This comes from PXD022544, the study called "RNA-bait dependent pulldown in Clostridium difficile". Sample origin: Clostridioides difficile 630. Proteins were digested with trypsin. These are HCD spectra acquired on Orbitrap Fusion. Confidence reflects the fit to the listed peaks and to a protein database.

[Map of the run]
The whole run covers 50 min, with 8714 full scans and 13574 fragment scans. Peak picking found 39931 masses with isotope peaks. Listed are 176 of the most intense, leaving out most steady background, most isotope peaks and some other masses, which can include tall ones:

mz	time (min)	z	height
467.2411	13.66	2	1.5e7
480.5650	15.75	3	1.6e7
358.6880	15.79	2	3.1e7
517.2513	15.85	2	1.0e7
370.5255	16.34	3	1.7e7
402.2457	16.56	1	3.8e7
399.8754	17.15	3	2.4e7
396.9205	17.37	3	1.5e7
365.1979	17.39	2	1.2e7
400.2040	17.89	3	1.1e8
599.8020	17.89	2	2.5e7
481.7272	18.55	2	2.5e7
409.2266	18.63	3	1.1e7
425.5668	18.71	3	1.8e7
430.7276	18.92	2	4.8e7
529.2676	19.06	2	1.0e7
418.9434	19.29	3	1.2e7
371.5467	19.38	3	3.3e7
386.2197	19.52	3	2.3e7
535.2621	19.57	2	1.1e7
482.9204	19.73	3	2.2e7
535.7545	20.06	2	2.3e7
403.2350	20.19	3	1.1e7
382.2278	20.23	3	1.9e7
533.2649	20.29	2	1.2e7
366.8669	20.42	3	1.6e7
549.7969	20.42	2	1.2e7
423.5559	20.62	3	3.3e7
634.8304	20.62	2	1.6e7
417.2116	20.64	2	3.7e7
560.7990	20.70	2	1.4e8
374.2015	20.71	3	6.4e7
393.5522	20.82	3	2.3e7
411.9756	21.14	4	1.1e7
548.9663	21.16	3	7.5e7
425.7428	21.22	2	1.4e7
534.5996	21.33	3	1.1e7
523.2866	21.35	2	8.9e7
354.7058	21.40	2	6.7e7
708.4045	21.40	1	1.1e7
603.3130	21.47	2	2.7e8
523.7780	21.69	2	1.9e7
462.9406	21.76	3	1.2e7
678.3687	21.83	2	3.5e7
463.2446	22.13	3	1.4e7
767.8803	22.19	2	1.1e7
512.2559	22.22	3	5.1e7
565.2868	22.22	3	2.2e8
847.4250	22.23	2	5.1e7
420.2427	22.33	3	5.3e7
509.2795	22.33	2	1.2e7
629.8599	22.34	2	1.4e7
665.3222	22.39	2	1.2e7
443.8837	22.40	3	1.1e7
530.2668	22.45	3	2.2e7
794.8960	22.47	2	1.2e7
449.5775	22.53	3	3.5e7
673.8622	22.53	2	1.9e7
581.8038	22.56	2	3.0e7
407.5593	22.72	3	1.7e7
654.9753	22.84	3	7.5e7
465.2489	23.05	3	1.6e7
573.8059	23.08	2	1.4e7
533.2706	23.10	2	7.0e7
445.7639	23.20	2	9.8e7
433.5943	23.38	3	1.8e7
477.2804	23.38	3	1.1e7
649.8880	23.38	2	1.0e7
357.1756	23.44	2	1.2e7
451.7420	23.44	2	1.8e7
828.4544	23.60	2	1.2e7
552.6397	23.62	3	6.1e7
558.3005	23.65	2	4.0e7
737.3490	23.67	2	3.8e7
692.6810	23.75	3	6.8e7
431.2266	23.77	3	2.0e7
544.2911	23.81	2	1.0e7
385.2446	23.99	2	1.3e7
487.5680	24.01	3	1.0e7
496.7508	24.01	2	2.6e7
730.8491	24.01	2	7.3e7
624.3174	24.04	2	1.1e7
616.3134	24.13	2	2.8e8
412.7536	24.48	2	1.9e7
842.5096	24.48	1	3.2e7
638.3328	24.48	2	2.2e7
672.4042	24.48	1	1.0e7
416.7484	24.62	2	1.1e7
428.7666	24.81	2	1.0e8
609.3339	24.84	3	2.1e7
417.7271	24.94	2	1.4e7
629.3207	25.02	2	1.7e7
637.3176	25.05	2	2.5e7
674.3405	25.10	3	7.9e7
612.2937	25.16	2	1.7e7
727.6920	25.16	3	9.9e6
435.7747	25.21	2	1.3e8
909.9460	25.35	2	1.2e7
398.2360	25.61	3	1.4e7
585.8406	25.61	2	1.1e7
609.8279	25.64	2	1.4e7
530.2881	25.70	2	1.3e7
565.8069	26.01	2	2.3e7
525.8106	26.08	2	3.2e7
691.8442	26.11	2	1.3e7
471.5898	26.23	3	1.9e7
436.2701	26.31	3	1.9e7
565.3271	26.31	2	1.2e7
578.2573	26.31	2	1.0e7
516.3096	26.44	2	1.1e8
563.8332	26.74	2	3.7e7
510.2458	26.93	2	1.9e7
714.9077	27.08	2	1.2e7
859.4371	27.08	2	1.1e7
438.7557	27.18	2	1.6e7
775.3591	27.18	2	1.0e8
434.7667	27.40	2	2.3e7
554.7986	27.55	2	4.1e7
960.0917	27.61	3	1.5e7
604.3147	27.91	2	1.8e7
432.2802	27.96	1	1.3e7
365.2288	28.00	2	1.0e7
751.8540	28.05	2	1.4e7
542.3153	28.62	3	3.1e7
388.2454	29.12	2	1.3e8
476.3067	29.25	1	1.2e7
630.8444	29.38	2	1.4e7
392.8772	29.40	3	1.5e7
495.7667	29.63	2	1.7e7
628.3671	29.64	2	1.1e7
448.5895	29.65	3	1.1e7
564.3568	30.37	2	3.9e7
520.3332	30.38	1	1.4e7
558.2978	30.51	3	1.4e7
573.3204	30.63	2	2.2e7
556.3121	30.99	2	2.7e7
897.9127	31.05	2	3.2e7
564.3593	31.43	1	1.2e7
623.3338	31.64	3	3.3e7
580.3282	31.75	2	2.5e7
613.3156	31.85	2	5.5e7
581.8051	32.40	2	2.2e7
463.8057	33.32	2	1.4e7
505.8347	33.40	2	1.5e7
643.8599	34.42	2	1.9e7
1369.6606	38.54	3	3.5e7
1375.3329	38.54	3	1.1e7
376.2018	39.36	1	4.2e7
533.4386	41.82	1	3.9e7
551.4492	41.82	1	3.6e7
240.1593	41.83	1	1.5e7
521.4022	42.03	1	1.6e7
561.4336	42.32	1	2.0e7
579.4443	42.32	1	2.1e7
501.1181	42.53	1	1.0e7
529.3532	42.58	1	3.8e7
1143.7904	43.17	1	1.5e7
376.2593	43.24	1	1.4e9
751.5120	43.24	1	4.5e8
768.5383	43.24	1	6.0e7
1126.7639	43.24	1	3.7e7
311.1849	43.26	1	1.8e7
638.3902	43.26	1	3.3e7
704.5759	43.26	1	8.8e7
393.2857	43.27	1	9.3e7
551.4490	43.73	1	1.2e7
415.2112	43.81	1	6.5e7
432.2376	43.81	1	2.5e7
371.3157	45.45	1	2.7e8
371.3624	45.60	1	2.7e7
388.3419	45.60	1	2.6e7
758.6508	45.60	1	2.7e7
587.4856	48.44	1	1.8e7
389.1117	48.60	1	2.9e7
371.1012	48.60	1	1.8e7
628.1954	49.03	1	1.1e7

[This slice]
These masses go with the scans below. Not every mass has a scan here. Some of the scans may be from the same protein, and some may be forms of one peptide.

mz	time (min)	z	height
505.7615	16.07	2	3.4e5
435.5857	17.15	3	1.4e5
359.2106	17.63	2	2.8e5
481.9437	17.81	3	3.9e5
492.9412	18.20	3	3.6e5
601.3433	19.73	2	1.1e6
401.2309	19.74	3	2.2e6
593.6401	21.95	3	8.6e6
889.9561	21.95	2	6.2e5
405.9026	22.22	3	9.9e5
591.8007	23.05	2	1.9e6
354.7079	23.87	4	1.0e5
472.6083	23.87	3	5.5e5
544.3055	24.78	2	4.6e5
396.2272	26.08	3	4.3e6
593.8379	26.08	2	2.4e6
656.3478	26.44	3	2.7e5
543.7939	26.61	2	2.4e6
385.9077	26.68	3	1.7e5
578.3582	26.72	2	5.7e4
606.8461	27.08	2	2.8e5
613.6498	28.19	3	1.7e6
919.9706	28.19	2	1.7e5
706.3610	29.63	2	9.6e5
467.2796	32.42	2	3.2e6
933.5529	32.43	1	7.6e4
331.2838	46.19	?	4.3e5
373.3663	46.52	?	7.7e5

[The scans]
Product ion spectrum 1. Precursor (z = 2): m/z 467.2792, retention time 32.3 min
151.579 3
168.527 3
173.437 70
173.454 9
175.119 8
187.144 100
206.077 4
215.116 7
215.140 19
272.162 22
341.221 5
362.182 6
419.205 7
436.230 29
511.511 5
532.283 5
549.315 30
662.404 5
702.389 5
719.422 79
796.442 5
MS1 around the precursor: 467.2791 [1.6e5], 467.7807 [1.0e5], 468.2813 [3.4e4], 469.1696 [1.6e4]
Candidate sequences:
- TLGLIGFGR (0.99)
Assignments: 175.12 y1, 187.14 a2, 215.12 y2-NH3, 215.14 b2, 272.16 b3, 341.22 internal GLIG, 362.18 y3-NH3, 419.21 y4-NH3, 436.23 y4, 532.28 y5-NH3, 549.32 y5, 662.40 y6, 702.39 y7-NH3, 719.42 y7

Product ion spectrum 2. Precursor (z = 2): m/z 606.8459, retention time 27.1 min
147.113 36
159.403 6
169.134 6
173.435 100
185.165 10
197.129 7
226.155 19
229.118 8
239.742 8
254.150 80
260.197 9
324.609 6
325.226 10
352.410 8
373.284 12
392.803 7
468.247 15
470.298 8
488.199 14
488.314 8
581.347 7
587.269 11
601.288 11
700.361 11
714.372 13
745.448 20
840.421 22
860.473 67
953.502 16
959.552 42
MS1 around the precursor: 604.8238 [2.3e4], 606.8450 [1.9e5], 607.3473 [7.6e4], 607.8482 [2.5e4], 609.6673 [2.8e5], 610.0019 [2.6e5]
Candidate sequences:
- [+26.0157]-GGLVDEKDLLK (0.90)
Assignments: 147.11 y1, 226.16 a3, 229.12 internal DL, 254.15 b3, 260.20 y2, 373.28 y3, 468.25 b5, 470.30 y4-H2O, 488.20 internal DEKD, 488.31 y4, 745.45 y6, 840.42 b8, 860.47 y7, 953.50 b9, 959.55 y8

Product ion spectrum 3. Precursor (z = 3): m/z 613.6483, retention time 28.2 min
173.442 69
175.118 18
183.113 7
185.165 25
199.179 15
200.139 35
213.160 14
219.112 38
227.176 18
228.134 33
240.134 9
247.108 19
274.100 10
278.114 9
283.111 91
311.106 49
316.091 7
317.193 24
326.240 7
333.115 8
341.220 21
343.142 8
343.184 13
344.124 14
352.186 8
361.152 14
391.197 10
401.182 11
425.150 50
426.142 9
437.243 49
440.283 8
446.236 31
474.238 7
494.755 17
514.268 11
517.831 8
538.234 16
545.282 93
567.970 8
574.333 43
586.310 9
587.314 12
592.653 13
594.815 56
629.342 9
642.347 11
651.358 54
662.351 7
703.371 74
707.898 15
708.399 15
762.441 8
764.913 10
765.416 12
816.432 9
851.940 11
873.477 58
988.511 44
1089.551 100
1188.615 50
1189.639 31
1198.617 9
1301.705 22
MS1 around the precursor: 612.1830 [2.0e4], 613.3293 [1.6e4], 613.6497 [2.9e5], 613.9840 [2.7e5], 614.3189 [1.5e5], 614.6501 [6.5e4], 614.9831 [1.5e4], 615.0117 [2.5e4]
Candidate sequences:
- M[+15.9949]YNILVTDGIEKEAAR (0.99)
Assignments: 175.12 y1, 185.17 internal LV-CO, 199.18 internal IL-CO, 200.14 internal NI-CO, 213.16 internal LV, 227.18 internal IL, 228.13 internal NI, 247.11 b2-CH4SO, 278.11 internal YN, 283.11 a2, 311.11 b2, 317.19 y3, 341.22 internal NIL, 343.18 y6-H2O^2+, 352.19 y6^2+, 361.15 b3-CH4SO, 391.20 internal YNI, 425.15 b3, 437.24 y8^2+, 440.28 internal NILV, 446.24 y4, 474.24 b4-CH4SO, 494.76 y9^2+, 538.23 b4, 545.28 y10^2+, 574.33 y5, 586.31 y11-NH3^2+, 587.31 b5-CH4SO, 594.82 y11^2+, 642.35 y12-H2O^2+, 651.36 y12^2+, 703.37 y6, 707.90 y13^2+, 708.40 y13^2+ isotope, 764.91 y14^2+, 765.42 y14^2+ isotope, 873.48 y8, 988.51 y9, 1089.55 y10, 1188.62 y11, 1301.71 y12

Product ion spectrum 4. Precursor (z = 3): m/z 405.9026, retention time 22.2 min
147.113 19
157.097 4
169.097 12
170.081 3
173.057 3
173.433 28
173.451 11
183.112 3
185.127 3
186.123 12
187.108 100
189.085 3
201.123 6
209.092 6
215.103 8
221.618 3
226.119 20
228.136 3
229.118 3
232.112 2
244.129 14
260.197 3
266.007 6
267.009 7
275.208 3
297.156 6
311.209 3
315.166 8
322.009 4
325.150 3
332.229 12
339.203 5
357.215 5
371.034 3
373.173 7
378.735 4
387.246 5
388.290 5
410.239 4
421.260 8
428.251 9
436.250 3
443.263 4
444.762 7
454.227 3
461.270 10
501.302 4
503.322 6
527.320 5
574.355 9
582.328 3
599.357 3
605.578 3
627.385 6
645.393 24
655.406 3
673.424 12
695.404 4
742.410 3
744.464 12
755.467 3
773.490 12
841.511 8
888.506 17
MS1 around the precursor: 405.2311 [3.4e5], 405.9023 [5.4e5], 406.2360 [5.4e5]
Candidate sequences:
- DVIDKALEGKK (0.99)
Assignments: 147.11 y1, 185.13 internal AL, 186.12 internal GK, 187.11 a2, 201.12 internal ID-CO, 215.10 b2, 229.12 internal ID, 244.13 internal DK, 275.21 y2, 315.17 internal DKA, 332.23 y3, 357.22 internal IDK, 378.74 y7-NH3^2+, 387.25 y7^2+, 428.25 internal IDKA, 436.25 y8-NH3^2+, 443.26 y4-H2O, 444.76 y8^2+, 461.27 y4, 501.30 y9^2+, 574.36 y5, 627.39 y6-H2O, 645.39 y6, 755.47 y7-H2O, 773.49 y7, 888.51 y8
Another precursor seems to contribute: VGDTPAGIDKLK [z=3] - 157.10 b2, 260.20 y2, 373.17 b4, 388.29 y3, 503.32 y4, 673.42 y6, 744.46 y7, 841.51 y8

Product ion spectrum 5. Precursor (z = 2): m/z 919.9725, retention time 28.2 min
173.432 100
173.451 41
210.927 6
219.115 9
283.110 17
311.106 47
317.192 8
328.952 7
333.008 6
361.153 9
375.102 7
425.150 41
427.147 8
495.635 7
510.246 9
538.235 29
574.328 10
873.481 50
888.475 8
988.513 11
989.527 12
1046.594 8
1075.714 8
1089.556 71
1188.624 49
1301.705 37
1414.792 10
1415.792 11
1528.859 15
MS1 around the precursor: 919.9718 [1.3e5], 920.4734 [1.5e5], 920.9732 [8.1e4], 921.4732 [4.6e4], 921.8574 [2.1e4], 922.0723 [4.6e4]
The same neutral mass as scan 3, at another charge and at about the same time. Recurring here: that scan's b4, y3, y5, y8, y9, y10, y11 and y12.
Candidate sequences:
- M[+15.9949]YNILVTDGIEKEAAR (0.99)
Assignments: 283.11 a2, 311.11 b2, 317.19 y3, 361.15 b3-CH4SO, 425.15 b3, 538.24 b4, 574.33 y5, 873.48 y8, 988.51 y9, 1089.56 y10, 1188.62 y11, 1301.71 y12, 1414.79 y13, 1415.79 y13 isotope

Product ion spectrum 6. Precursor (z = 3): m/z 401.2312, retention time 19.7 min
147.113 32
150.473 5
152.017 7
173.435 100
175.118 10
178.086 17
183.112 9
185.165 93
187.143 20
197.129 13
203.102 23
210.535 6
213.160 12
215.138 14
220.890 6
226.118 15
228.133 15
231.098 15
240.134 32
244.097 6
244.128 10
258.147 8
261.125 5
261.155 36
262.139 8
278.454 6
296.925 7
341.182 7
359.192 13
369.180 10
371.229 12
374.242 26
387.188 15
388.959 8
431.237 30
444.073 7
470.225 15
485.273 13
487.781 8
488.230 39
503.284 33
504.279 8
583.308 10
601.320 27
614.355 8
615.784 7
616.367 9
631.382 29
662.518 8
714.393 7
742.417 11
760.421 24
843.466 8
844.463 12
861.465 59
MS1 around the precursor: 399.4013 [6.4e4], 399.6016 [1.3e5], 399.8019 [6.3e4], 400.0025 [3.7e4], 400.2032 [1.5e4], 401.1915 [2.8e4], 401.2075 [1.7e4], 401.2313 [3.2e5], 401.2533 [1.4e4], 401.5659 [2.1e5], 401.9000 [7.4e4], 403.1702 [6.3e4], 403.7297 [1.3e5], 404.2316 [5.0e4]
Candidate sequences:
- GAVITEKEINK (0.99)
Assignments: 147.11 y1, 228.13 b3, 244.13 y2-NH3, 261.16 y2, 341.18 internal TEK-H2O, 359.19 internal TEK, 369.18 internal EKE-H2O, 371.23 internal KEI, 374.24 y3, 387.19 internal EKE, 431.24 y7^2+, 485.27 y4-H2O, 487.78 y8^2+, 503.28 y4, 614.36 y5-NH3, 631.38 y5, 742.42 y6-H2O, 760.42 y6, 843.47 y7-H2O, 861.47 y7

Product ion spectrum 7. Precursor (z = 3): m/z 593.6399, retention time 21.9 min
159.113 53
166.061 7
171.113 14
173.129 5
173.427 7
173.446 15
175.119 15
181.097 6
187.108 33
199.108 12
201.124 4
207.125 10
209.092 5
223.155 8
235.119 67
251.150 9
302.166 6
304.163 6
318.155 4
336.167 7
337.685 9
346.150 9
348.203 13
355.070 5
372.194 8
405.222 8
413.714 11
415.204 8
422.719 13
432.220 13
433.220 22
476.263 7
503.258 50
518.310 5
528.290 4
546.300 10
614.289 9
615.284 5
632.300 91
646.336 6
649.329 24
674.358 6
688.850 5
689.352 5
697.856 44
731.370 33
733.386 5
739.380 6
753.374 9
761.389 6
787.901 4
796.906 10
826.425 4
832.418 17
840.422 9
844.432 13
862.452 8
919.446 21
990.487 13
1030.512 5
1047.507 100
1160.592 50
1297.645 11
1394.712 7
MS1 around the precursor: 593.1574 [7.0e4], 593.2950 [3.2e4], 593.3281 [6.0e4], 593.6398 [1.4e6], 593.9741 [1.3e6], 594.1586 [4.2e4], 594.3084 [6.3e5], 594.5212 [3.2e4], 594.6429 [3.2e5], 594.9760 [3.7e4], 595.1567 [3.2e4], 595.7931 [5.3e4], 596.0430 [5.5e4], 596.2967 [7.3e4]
Candidate sequences:
- VSPTPHIGASTVEAQER (0.99)
Assignments: 159.11 a2, 171.11 internal IG, 173.13 internal TV-CO, 175.12 y1, 181.10 internal PT-H2O, 187.11 b2, 199.11 internal PT, 201.12 internal TV, 207.13 internal PH-CO, 223.16 internal HI-CO, 235.12 internal PH, 251.15 internal HI, 304.16 y2, 318.16 internal TPH-H2O, 336.17 internal TPH, 348.20 internal PHI, 405.22 internal PHIG, 432.22 y3, 433.22 internal PTPH, 476.26 internal PHIGA, 503.26 y4, 546.30 internal PTPHI, 614.29 y5-H2O, 632.30 y5, 649.33 y12^2+, 688.85 y13-H2O^2+, 689.35 y13-H2O^2+ isotope, 697.86 y13^2+, 731.37 y6, 739.38 y14-H2O^2+, 787.90 y15-H2O^2+, 796.91 y15^2+, 832.42 y7, 840.42 y16^2+, 919.45 y8, 990.49 y9, 1047.51 y10, 1160.59 y11, 1297.65 y12, 1394.71 y13

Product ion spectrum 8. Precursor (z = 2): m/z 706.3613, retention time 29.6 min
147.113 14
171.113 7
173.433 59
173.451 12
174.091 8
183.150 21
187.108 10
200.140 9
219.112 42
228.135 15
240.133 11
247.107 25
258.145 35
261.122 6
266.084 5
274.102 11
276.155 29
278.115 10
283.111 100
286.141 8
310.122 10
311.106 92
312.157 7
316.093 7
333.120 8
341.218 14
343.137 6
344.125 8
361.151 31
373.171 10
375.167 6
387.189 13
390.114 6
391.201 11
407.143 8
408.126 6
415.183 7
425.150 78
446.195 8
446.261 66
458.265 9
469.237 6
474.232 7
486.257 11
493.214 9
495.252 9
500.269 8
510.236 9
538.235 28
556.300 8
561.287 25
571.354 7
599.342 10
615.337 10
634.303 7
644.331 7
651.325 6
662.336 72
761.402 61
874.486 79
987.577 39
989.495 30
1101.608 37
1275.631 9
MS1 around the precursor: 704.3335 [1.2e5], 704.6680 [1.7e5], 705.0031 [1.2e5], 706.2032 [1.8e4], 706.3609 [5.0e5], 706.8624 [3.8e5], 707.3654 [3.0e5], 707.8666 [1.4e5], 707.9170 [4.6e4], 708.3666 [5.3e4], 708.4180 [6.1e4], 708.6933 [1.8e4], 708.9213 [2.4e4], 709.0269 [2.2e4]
Against scan 3, the neutral mass is about 427.22 Da lighter. The peaks in common include that scan's b2, b3 and b4. Moved by the same mass: scan 3's y5 to 147.11 (y1 here), y6 to 276.16 (y2 here), y8 to 446.26 (y4 here), y9 to 561.29 (y5 here), y10 to 662.34 (y6 here).
Candidate sequences:
- M[+15.9949]YNILVTDGIEK (0.99)
Assignments: 147.11 y1, 171.11 internal GI, 200.14 internal NI-CO, 228.14 internal NI, 247.11 b2-CH4SO, 258.15 y2-H2O, 274.10 internal TDG, 276.16 y2, 278.12 internal YN, 283.11 a2, 286.14 internal DGI, 311.11 b2, 341.22 internal NIL, 361.15 b3-CH4SO, 373.17 internal VTDG, 387.19 internal TDGI, 408.13 b3-NH3, 415.18 internal DGIE, 425.15 b3, 446.26 y4, 474.23 b4-CH4SO, 510.24 a4, 538.24 b4, 561.29 y5, 662.34 y6, 761.40 y7, 874.49 y8, 987.58 y9, 1101.61 y10

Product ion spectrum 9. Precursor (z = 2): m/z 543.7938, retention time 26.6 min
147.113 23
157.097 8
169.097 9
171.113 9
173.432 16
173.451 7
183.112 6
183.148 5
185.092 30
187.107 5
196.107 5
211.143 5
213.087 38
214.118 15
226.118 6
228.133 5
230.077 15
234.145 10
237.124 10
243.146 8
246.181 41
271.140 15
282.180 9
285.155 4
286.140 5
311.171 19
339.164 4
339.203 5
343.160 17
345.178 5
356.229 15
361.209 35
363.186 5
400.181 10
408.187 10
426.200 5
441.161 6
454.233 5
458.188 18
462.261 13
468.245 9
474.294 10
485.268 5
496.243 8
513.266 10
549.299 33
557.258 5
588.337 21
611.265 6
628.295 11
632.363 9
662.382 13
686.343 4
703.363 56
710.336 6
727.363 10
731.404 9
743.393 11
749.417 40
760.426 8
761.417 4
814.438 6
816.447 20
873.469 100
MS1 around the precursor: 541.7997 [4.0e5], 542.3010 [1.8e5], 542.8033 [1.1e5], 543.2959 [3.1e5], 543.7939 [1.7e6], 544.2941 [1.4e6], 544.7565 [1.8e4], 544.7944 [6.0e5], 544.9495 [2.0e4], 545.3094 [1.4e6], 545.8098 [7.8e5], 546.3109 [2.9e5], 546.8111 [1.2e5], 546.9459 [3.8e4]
Candidate sequences:
- GGVGLDNIDVK (0.99)
Assignments: 147.11 y1, 196.11 b3-H2O, 214.12 b3, 243.15 a4, 246.18 y2, 271.14 b4, 286.14 internal GLD, 343.16 internal LDN, 361.21 y3, 400.18 internal GLDN, 458.19 internal DNID, 474.29 y4, 588.34 y5, 686.34 y6-NH3, 703.36 y6, 816.45 y7, 873.47 y8

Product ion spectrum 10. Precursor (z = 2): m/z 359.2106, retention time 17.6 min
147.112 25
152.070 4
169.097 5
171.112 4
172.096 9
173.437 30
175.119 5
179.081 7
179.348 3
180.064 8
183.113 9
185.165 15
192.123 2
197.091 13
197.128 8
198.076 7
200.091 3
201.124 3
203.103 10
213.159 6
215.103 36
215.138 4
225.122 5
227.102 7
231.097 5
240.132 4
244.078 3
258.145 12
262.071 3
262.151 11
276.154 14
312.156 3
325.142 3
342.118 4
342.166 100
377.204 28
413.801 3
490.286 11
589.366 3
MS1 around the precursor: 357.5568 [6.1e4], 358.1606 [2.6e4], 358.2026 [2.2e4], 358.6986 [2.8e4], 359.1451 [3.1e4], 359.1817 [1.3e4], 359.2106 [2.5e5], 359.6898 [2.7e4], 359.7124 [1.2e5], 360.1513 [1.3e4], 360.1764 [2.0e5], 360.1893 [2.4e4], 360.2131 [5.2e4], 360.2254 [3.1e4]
Against scan 6, the neutral mass is about 484.27 Da lighter. Shared peaks include scan 6's y1. Moved by the same mass: scan 6's y6 to 276.15 (y2 here), y7 to 377.20 (y3 here).
Candidate sequences:
- GAVITEK (0.90)
Assignments: 147.11 y1, 258.15 y2-H2O, 276.15 y2, 377.20 y3, 490.29 y4

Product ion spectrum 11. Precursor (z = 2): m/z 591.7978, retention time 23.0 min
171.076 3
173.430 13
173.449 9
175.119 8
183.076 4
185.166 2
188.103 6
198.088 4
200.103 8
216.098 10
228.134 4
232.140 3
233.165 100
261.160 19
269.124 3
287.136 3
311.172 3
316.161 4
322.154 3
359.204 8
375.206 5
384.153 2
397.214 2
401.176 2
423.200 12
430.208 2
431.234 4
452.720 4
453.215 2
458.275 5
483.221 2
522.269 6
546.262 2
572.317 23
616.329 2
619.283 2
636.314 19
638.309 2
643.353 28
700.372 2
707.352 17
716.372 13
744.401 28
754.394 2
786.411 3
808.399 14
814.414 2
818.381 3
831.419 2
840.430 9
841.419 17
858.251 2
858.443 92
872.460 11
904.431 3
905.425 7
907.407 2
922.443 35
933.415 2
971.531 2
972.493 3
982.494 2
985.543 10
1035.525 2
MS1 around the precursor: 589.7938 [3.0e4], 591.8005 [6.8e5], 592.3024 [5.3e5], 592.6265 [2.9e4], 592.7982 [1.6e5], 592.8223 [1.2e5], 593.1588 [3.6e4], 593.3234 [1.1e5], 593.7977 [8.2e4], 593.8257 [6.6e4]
Candidate sequences:
- FINTANVTM[+15.9949]R (0.90)
Assignments: 175.12 y1, 188.10 internal NT-CO, 198.09 internal NT-H2O, 216.10 internal NT, 228.13 internal IN, 233.17 a2, 261.16 b2, 269.12 internal NTA-H2O, 287.14 internal NTA, 322.15 y2, 359.20 y3-CH4SO, 375.21 b3, 401.18 internal NTAN, 423.20 y3, 452.72 y8-H2O^2+, 453.22 y8-NH3^2+, 458.28 y4-CH4SO, 522.27 y4, 572.32 y5-CH4SO, 619.28 y5-NH3, 636.31 y5, 643.35 y6-CH4SO, 707.35 y6, 744.40 y7-CH4SO, 808.40 y7, 858.44 y8-CH4SO, 904.43 y8-H2O, 922.44 y8, 971.53 y9-CH4SO, 1035.53 y9

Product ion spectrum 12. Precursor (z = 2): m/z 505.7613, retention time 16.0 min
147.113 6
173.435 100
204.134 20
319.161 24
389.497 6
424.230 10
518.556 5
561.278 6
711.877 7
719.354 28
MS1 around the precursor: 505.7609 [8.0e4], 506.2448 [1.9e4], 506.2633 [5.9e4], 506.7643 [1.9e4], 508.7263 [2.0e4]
Candidate sequences:
- YKGTEIN[+0.9840]GK (0.98)
Assignments: 147.11 y1, 204.13 y2, 319.16 y3, 424.23 y8^2+, 561.28 y5, 719.35 y7

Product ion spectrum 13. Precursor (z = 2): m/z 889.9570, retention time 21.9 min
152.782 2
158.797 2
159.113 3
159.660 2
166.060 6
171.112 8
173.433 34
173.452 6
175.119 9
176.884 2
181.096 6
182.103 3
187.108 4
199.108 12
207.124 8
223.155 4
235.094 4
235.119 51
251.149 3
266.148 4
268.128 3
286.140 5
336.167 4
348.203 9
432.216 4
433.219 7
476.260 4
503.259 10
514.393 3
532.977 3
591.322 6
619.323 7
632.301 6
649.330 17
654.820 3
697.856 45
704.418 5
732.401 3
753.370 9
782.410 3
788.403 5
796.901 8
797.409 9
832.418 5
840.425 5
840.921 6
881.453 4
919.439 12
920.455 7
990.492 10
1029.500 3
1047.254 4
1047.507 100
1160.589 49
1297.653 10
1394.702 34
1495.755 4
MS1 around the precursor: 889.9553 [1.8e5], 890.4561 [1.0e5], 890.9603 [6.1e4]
Same neutral mass as scan 7, at another charge and at about the same time. Shared peaks include that scan's y10, y11, y12, y12^2+, y13, y13^2+, y15^2+ and y16^2+.
Candidate sequences:
- VSPTPHIGASTVEAQER (0.99)
Assignments: 159.11 a2, 171.11 internal IG, 175.12 y1, 181.10 internal PT-H2O, 187.11 b2, 199.11 internal PT, 207.12 internal PH-CO, 223.16 internal HI-CO, 235.12 internal PH, 251.15 internal HI, 266.15 b3-H2O, 268.13 internal SPT-H2O, 286.14 internal SPT, 336.17 internal TPH, 348.20 internal PHI, 432.22 y3, 433.22 internal PTPH, 476.26 internal PHIGA, 503.26 y4, 591.32 a6, 619.32 b6, 632.30 y5, 649.33 y12^2+, 697.86 y13^2+, 732.40 b7, 788.40 y15-NH3^2+, 796.90 y15^2+, 797.41 y15^2+ isotope, 832.42 y7, 840.43 y16^2+, 840.92 y16^2+ isotope, 881.45 p-NH3^2+, 919.44 y8, 990.49 y9, 1029.50 y10-H2O, 1047.51 y10, 1160.59 y11, 1297.65 y12, 1394.70 y13, 1495.76 y14

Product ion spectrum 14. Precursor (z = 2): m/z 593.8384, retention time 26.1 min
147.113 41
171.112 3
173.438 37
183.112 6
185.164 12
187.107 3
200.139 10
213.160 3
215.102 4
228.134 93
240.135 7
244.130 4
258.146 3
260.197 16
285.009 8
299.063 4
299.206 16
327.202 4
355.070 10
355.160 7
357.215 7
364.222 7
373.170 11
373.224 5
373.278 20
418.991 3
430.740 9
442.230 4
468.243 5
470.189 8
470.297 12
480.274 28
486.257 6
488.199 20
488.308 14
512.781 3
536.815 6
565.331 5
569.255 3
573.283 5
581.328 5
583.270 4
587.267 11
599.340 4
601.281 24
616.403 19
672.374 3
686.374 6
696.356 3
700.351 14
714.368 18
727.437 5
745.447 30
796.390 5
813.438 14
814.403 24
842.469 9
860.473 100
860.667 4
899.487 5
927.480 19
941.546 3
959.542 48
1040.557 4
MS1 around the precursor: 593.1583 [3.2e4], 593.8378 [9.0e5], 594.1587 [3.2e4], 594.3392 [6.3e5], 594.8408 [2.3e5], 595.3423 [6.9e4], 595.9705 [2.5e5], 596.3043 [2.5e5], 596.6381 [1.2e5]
Against scan 2, the neutral mass is about 26.02 Da lighter. Recurring here: that scan's y1, y2, y3, y4, y6, y7 and y8. Shifted by that mass: that scan's b3 to 228.13, b5 to 442.23, b9 to 927.48.
Candidate sequences:
- GGLVDEKDLLK (0.99)
Assignments: 147.11 y1, 171.11 internal GL, 185.16 internal LV-CO, 187.11 internal VD-CO, 200.14 a3, 213.16 internal LV, 215.10 internal VD, 228.13 b3, 240.14 internal EK-H2O, 244.13 internal KD, 258.15 internal EK, 260.20 y2, 299.21 a4, 327.20 b4, 355.16 internal DEK-H2O, 357.22 internal KDL, 364.22 y6-H2O^2+, 373.17 internal DEK, 373.22 y6^2+, 373.28 y3, 430.74 y7^2+, 442.23 b5, 470.30 y4-H2O, 480.27 y8^2+, 486.26 internal EKDL, 488.20 internal DEKD, 488.31 y4, 536.82 y9^2+, 565.33 y10^2+, 616.40 y5, 727.44 y6-H2O, 745.45 y6, 796.39 b8-H2O, 842.47 y7-H2O, 860.47 y7, 899.49 a9, 927.48 b9, 959.54 y8, 1040.56 b10

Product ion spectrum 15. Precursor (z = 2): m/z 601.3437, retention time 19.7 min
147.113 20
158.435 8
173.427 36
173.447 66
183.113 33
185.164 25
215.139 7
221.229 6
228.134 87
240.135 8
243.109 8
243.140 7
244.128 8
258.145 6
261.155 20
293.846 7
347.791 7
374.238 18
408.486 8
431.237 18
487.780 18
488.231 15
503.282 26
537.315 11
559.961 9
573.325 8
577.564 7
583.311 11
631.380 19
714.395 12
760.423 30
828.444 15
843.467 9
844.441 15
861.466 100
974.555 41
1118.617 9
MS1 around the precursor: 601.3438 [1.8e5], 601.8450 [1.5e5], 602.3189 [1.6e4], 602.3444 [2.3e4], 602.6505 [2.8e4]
Same neutral mass as scan 6, at another charge and at about the same time. Shared peaks include scan 6's y2, y3, y4, y5, y6, y7, y7^2+ and y8^2+.
Candidate sequences:
- GAVITEKEINK (0.99)
Assignments: 147.11 y1, 215.14 internal IT, 228.13 b3, 240.14 internal EK-H2O, 244.13 y2-NH3, 258.15 internal EK, 261.16 y2, 374.24 y3, 431.24 y7^2+, 487.78 y8^2+, 503.28 y4, 537.32 y9^2+, 631.38 y5, 760.42 y6, 828.44 b8, 843.47 y7-H2O, 844.44 y7-NH3, 861.47 y7, 974.56 y8

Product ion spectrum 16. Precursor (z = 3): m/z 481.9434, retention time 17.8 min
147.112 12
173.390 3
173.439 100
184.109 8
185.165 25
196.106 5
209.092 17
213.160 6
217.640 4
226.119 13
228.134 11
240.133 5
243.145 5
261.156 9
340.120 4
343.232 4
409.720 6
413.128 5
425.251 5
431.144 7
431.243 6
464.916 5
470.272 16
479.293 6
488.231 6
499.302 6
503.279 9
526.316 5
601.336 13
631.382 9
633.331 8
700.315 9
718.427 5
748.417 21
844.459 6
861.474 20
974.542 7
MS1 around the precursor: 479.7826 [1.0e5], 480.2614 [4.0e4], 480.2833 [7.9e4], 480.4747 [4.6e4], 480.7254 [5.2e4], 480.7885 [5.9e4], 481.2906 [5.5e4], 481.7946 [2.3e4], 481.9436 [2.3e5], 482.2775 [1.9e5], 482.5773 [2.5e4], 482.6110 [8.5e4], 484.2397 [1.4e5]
Against scan 15, this peptide measures about 242.14 Da heavier. Recurring here: that scan's y1, y2, y4, y5, y7, y7^2+ and y8. Shifted by that mass: scan 15's b3 to 470.27 (b5 here).
Candidate sequences:
- NKGAVITEKEINK (0.99)
Assignments: 147.11 y1, 226.12 b2-NH3, 228.13 internal GAV, 243.15 b2, 261.16 y2, 431.24 y7^2+, 470.27 b5, 488.23 internal TEKE, 503.28 y4, 601.34 y11^2+, 631.38 y5, 861.47 y7, 974.54 y8

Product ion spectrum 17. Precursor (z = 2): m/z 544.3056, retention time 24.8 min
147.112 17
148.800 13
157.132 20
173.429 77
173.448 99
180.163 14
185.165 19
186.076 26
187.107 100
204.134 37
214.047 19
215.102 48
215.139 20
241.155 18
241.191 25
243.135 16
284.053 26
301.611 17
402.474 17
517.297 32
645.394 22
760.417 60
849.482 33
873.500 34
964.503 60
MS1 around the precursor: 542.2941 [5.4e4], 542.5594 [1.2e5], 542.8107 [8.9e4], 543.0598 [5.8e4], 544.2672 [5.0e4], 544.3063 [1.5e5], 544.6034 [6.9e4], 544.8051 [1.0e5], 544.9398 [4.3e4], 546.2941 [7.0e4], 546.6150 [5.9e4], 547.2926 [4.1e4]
Relative to scan 4, this peptide measures about 128.09 Da lighter. Shared peaks include scan 4's b2 and y1. Moved by the same mass: scan 4's y3 to 204.13 (y2 here), y6 to 517.30 (y5 here), y7 to 645.39 (y6 here), y8 to 760.42 (y7 here).
Candidate sequences:
- DVIDKALEGK (0.99)
Assignments: 147.11 y1, 187.11 a2, 204.13 y2, 215.10 b2, 215.14 internal LE-CO, 243.14 internal LE, 517.30 y5, 645.39 y6, 760.42 y7, 873.50 y8

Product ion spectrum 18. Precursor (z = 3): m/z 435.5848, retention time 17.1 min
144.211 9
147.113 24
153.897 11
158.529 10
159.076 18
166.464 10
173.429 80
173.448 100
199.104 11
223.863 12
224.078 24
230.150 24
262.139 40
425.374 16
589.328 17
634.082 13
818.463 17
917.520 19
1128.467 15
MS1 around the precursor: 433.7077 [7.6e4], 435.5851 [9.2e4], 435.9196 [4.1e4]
Candidate sequences:
- SATKVTKDVIDK (0.98)
Assignments: 147.11 y1, 159.08 b2, 262.14 y2, 818.46 y7, 917.52 y8

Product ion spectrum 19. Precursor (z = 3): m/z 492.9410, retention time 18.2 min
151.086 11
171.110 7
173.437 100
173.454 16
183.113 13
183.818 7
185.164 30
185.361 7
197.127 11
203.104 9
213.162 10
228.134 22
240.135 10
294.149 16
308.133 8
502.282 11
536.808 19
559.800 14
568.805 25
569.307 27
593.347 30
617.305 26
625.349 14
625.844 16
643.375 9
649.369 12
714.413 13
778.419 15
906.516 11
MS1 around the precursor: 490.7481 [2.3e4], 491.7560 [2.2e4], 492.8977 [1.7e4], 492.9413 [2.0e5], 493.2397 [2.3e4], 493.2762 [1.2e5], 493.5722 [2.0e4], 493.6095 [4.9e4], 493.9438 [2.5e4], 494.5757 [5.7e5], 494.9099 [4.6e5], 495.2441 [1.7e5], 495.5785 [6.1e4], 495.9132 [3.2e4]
Against scan 15, this peptide measures about 275.13 Da heavier. Shared peaks include scan 15's b3. Shifted by that mass, divided by the ion's charge: scan 15's y3 to 649.37 (y5 here), y4 to 778.42 (y6 here), y5 to 906.52 (y7 here), y7^2+ to 568.81 (y9^2+ here), y8^2+ to 625.35 (y10^2+ here).
Candidate sequences:
- GAVITEKEINKM[+15.9949]K (0.99)
Assignments: 228.13 b3, 294.15 y2, 536.81 y9-CH4SO^2+, 559.80 y9-H2O^2+, 568.81 y9^2+, 569.31 y9^2+ isotope, 593.35 y10-CH4SO^2+, 625.35 y10^2+, 649.37 y5, 714.41 y6-CH4SO, 778.42 y6, 906.52 y7

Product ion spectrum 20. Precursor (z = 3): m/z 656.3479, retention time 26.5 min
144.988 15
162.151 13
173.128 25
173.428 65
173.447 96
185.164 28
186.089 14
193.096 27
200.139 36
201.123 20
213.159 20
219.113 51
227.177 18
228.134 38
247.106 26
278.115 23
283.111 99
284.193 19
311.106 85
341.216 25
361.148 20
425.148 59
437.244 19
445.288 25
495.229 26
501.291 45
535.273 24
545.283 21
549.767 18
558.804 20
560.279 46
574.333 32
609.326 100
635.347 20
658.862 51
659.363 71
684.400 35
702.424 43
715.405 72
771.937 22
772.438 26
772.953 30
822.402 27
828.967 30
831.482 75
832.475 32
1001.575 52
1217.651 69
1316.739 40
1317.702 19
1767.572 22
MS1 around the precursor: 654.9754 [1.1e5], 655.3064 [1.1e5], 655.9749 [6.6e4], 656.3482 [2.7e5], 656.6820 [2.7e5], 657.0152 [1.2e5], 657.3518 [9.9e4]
Relative to scan 5, the neutral mass is about 128.09 Da heavier. Shared peaks include scan 5's b2 and b3. Shifted by that mass: scan 5's y3 to 445.29 (y4 here), y5 to 702.42 (y6 here), y8 to 1001.58 (y9 here), y10 to 1217.65 (y11 here).
Candidate sequences:
- M[+15.9949]YNILVTDGIEKEAARK (0.99)
Assignments: 173.13 internal VT-CO, 185.16 internal LV-CO, 200.14 internal NI-CO, 201.12 internal VT, 213.16 internal LV, 227.18 internal IL, 228.13 internal NI, 247.11 b2-CH4SO, 278.12 internal YN, 283.11 a2, 311.11 b2, 341.22 internal NIL, 361.15 b3-CH4SO, 425.15 b3, 445.29 y4, 501.29 y9^2+, 558.80 y10^2+, 574.33 y5, 609.33 y11^2+, 658.86 y12^2+, 659.36 y12^2+ isotope, 702.42 y6, 715.41 y13^2+, 828.97 y15^2+, 1001.58 y9, 1217.65 y11

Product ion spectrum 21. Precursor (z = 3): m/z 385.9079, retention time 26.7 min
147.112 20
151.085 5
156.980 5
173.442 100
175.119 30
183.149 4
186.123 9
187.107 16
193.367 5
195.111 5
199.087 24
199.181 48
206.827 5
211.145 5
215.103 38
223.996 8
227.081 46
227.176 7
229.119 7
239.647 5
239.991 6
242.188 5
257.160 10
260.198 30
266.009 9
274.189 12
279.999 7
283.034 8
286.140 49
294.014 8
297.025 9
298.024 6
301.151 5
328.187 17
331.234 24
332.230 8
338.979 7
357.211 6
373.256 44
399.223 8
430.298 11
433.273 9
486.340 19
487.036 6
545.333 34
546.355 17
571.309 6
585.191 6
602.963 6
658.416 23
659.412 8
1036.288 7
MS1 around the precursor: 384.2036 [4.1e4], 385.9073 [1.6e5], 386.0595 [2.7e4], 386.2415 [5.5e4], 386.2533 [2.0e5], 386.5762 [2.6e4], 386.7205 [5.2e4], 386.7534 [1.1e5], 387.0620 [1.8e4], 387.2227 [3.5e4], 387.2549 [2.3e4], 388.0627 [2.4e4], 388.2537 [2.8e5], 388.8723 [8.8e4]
Candidate sequences:
- LKDVDVLVVR (0.99)
Assignments: 175.12 y1, 242.19 b2, 257.16 y2-NH3, 274.19 y2, 357.21 b3, 373.26 y3, 486.34 y4, 571.31 b5

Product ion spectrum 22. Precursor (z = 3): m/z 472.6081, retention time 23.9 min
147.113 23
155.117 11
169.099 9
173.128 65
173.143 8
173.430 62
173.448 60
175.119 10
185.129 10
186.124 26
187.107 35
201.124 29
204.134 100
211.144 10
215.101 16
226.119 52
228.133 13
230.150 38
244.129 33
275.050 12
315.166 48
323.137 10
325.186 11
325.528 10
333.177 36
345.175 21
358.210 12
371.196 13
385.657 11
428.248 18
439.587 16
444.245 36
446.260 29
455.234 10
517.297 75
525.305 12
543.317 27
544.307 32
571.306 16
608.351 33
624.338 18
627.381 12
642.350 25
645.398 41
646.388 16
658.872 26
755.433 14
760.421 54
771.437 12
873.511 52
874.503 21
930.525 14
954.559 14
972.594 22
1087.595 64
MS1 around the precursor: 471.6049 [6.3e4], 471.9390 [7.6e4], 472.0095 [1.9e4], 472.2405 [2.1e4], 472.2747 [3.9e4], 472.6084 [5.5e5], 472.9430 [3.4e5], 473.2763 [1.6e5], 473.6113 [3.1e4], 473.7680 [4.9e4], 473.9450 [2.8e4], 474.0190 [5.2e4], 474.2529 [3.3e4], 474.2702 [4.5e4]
Relative to scan 17, the neutral mass is about 328.21 Da heavier. Recurring here: scan 17's y1, y2, y5, y6, y7 and y8. Moved by the same mass: scan 17's b2 to 543.32 (b5 here).
Candidate sequences:
- VTKDVIDKALEGK (0.99)
Assignments: 147.11 y1, 173.13 a2, 185.13 internal AL, 186.12 y2-H2O, 187.11 y2-NH3, 201.12 b2, 204.13 y2, 215.10 internal DV, 230.15 internal TK, 244.13 internal KD, 315.17 y3-H2O, 333.18 y3, 345.18 internal TKD, 371.20 internal ALEG, 428.25 y4-H2O, 439.59 y12^3+, 444.25 b4, 446.26 y4, 517.30 y5, 525.31 b5-H2O, 543.32 b5, 544.31 y10^2+, 608.35 y11^2+, 627.38 y6-H2O, 645.40 y6, 658.87 y12^2+, 760.42 y7, 771.44 b7, 873.51 y8, 954.56 y9-H2O, 1087.60 y10

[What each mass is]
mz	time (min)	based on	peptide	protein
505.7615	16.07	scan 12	YKGTEIN[+0.9840]GK	serA
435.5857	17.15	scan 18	SATKVTKDVIDK	serA
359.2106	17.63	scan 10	GAVITEK	serA
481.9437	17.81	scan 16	NKGAVITEKEINK	serA
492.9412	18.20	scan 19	GAVITEKEINKM[+15.9949]K	serA
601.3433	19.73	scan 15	GAVITEKEINK	serA
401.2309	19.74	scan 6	GAVITEKEINK	serA
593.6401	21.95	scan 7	VSPTPHIGASTVEAQER	serA
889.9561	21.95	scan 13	VSPTPHIGASTVEAQER	serA
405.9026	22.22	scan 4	DVIDKALEGKK	serA
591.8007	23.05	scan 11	FINTANVTM[+15.9949]R	serA
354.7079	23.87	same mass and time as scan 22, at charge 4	VTKDVIDKALEGK	serA
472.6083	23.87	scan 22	VTKDVIDKALEGK	serA
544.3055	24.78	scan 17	DVIDKALEGK	serA
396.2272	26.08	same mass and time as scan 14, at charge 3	GGLVDEKDLLK	serA
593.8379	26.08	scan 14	GGLVDEKDLLK	serA
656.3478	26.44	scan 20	M[+15.9949]YNILVTDGIEKEAARK	serA
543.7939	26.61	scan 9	GGVGLDNIDVK	serA
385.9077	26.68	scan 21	LKDVDVLVVR	serA
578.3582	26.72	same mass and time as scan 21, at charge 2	LKDVDVLVVR	serA
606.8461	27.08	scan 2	[+26.0157]-GGLVDEKDLLK	serA
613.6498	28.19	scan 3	M[+15.9949]YNILVTDGIEKEAAR	serA
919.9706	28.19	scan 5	M[+15.9949]YNILVTDGIEKEAAR	serA
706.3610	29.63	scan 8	M[+15.9949]YNILVTDGIEK	serA
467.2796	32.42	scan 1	TLGLIGFGR	serA
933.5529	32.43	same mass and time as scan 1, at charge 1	TLGLIGFGR	serA
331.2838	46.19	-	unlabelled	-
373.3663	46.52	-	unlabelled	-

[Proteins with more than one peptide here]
- Scans 1, 2, 3, 4, 5, 6, 7, 8, 9, 10, 11, 12, 13, 14, 15, 16, 17, 18, 19, 20, 21 and 22: 18 peptides of D-3-phosphoglycerate dehydrogenase (serA, Q18AJ3). These scans cover residues 1-17, 39-66, 73-83, 117-126, 135-152, 207-221, 232-242 and 273-289 of its 313 residues.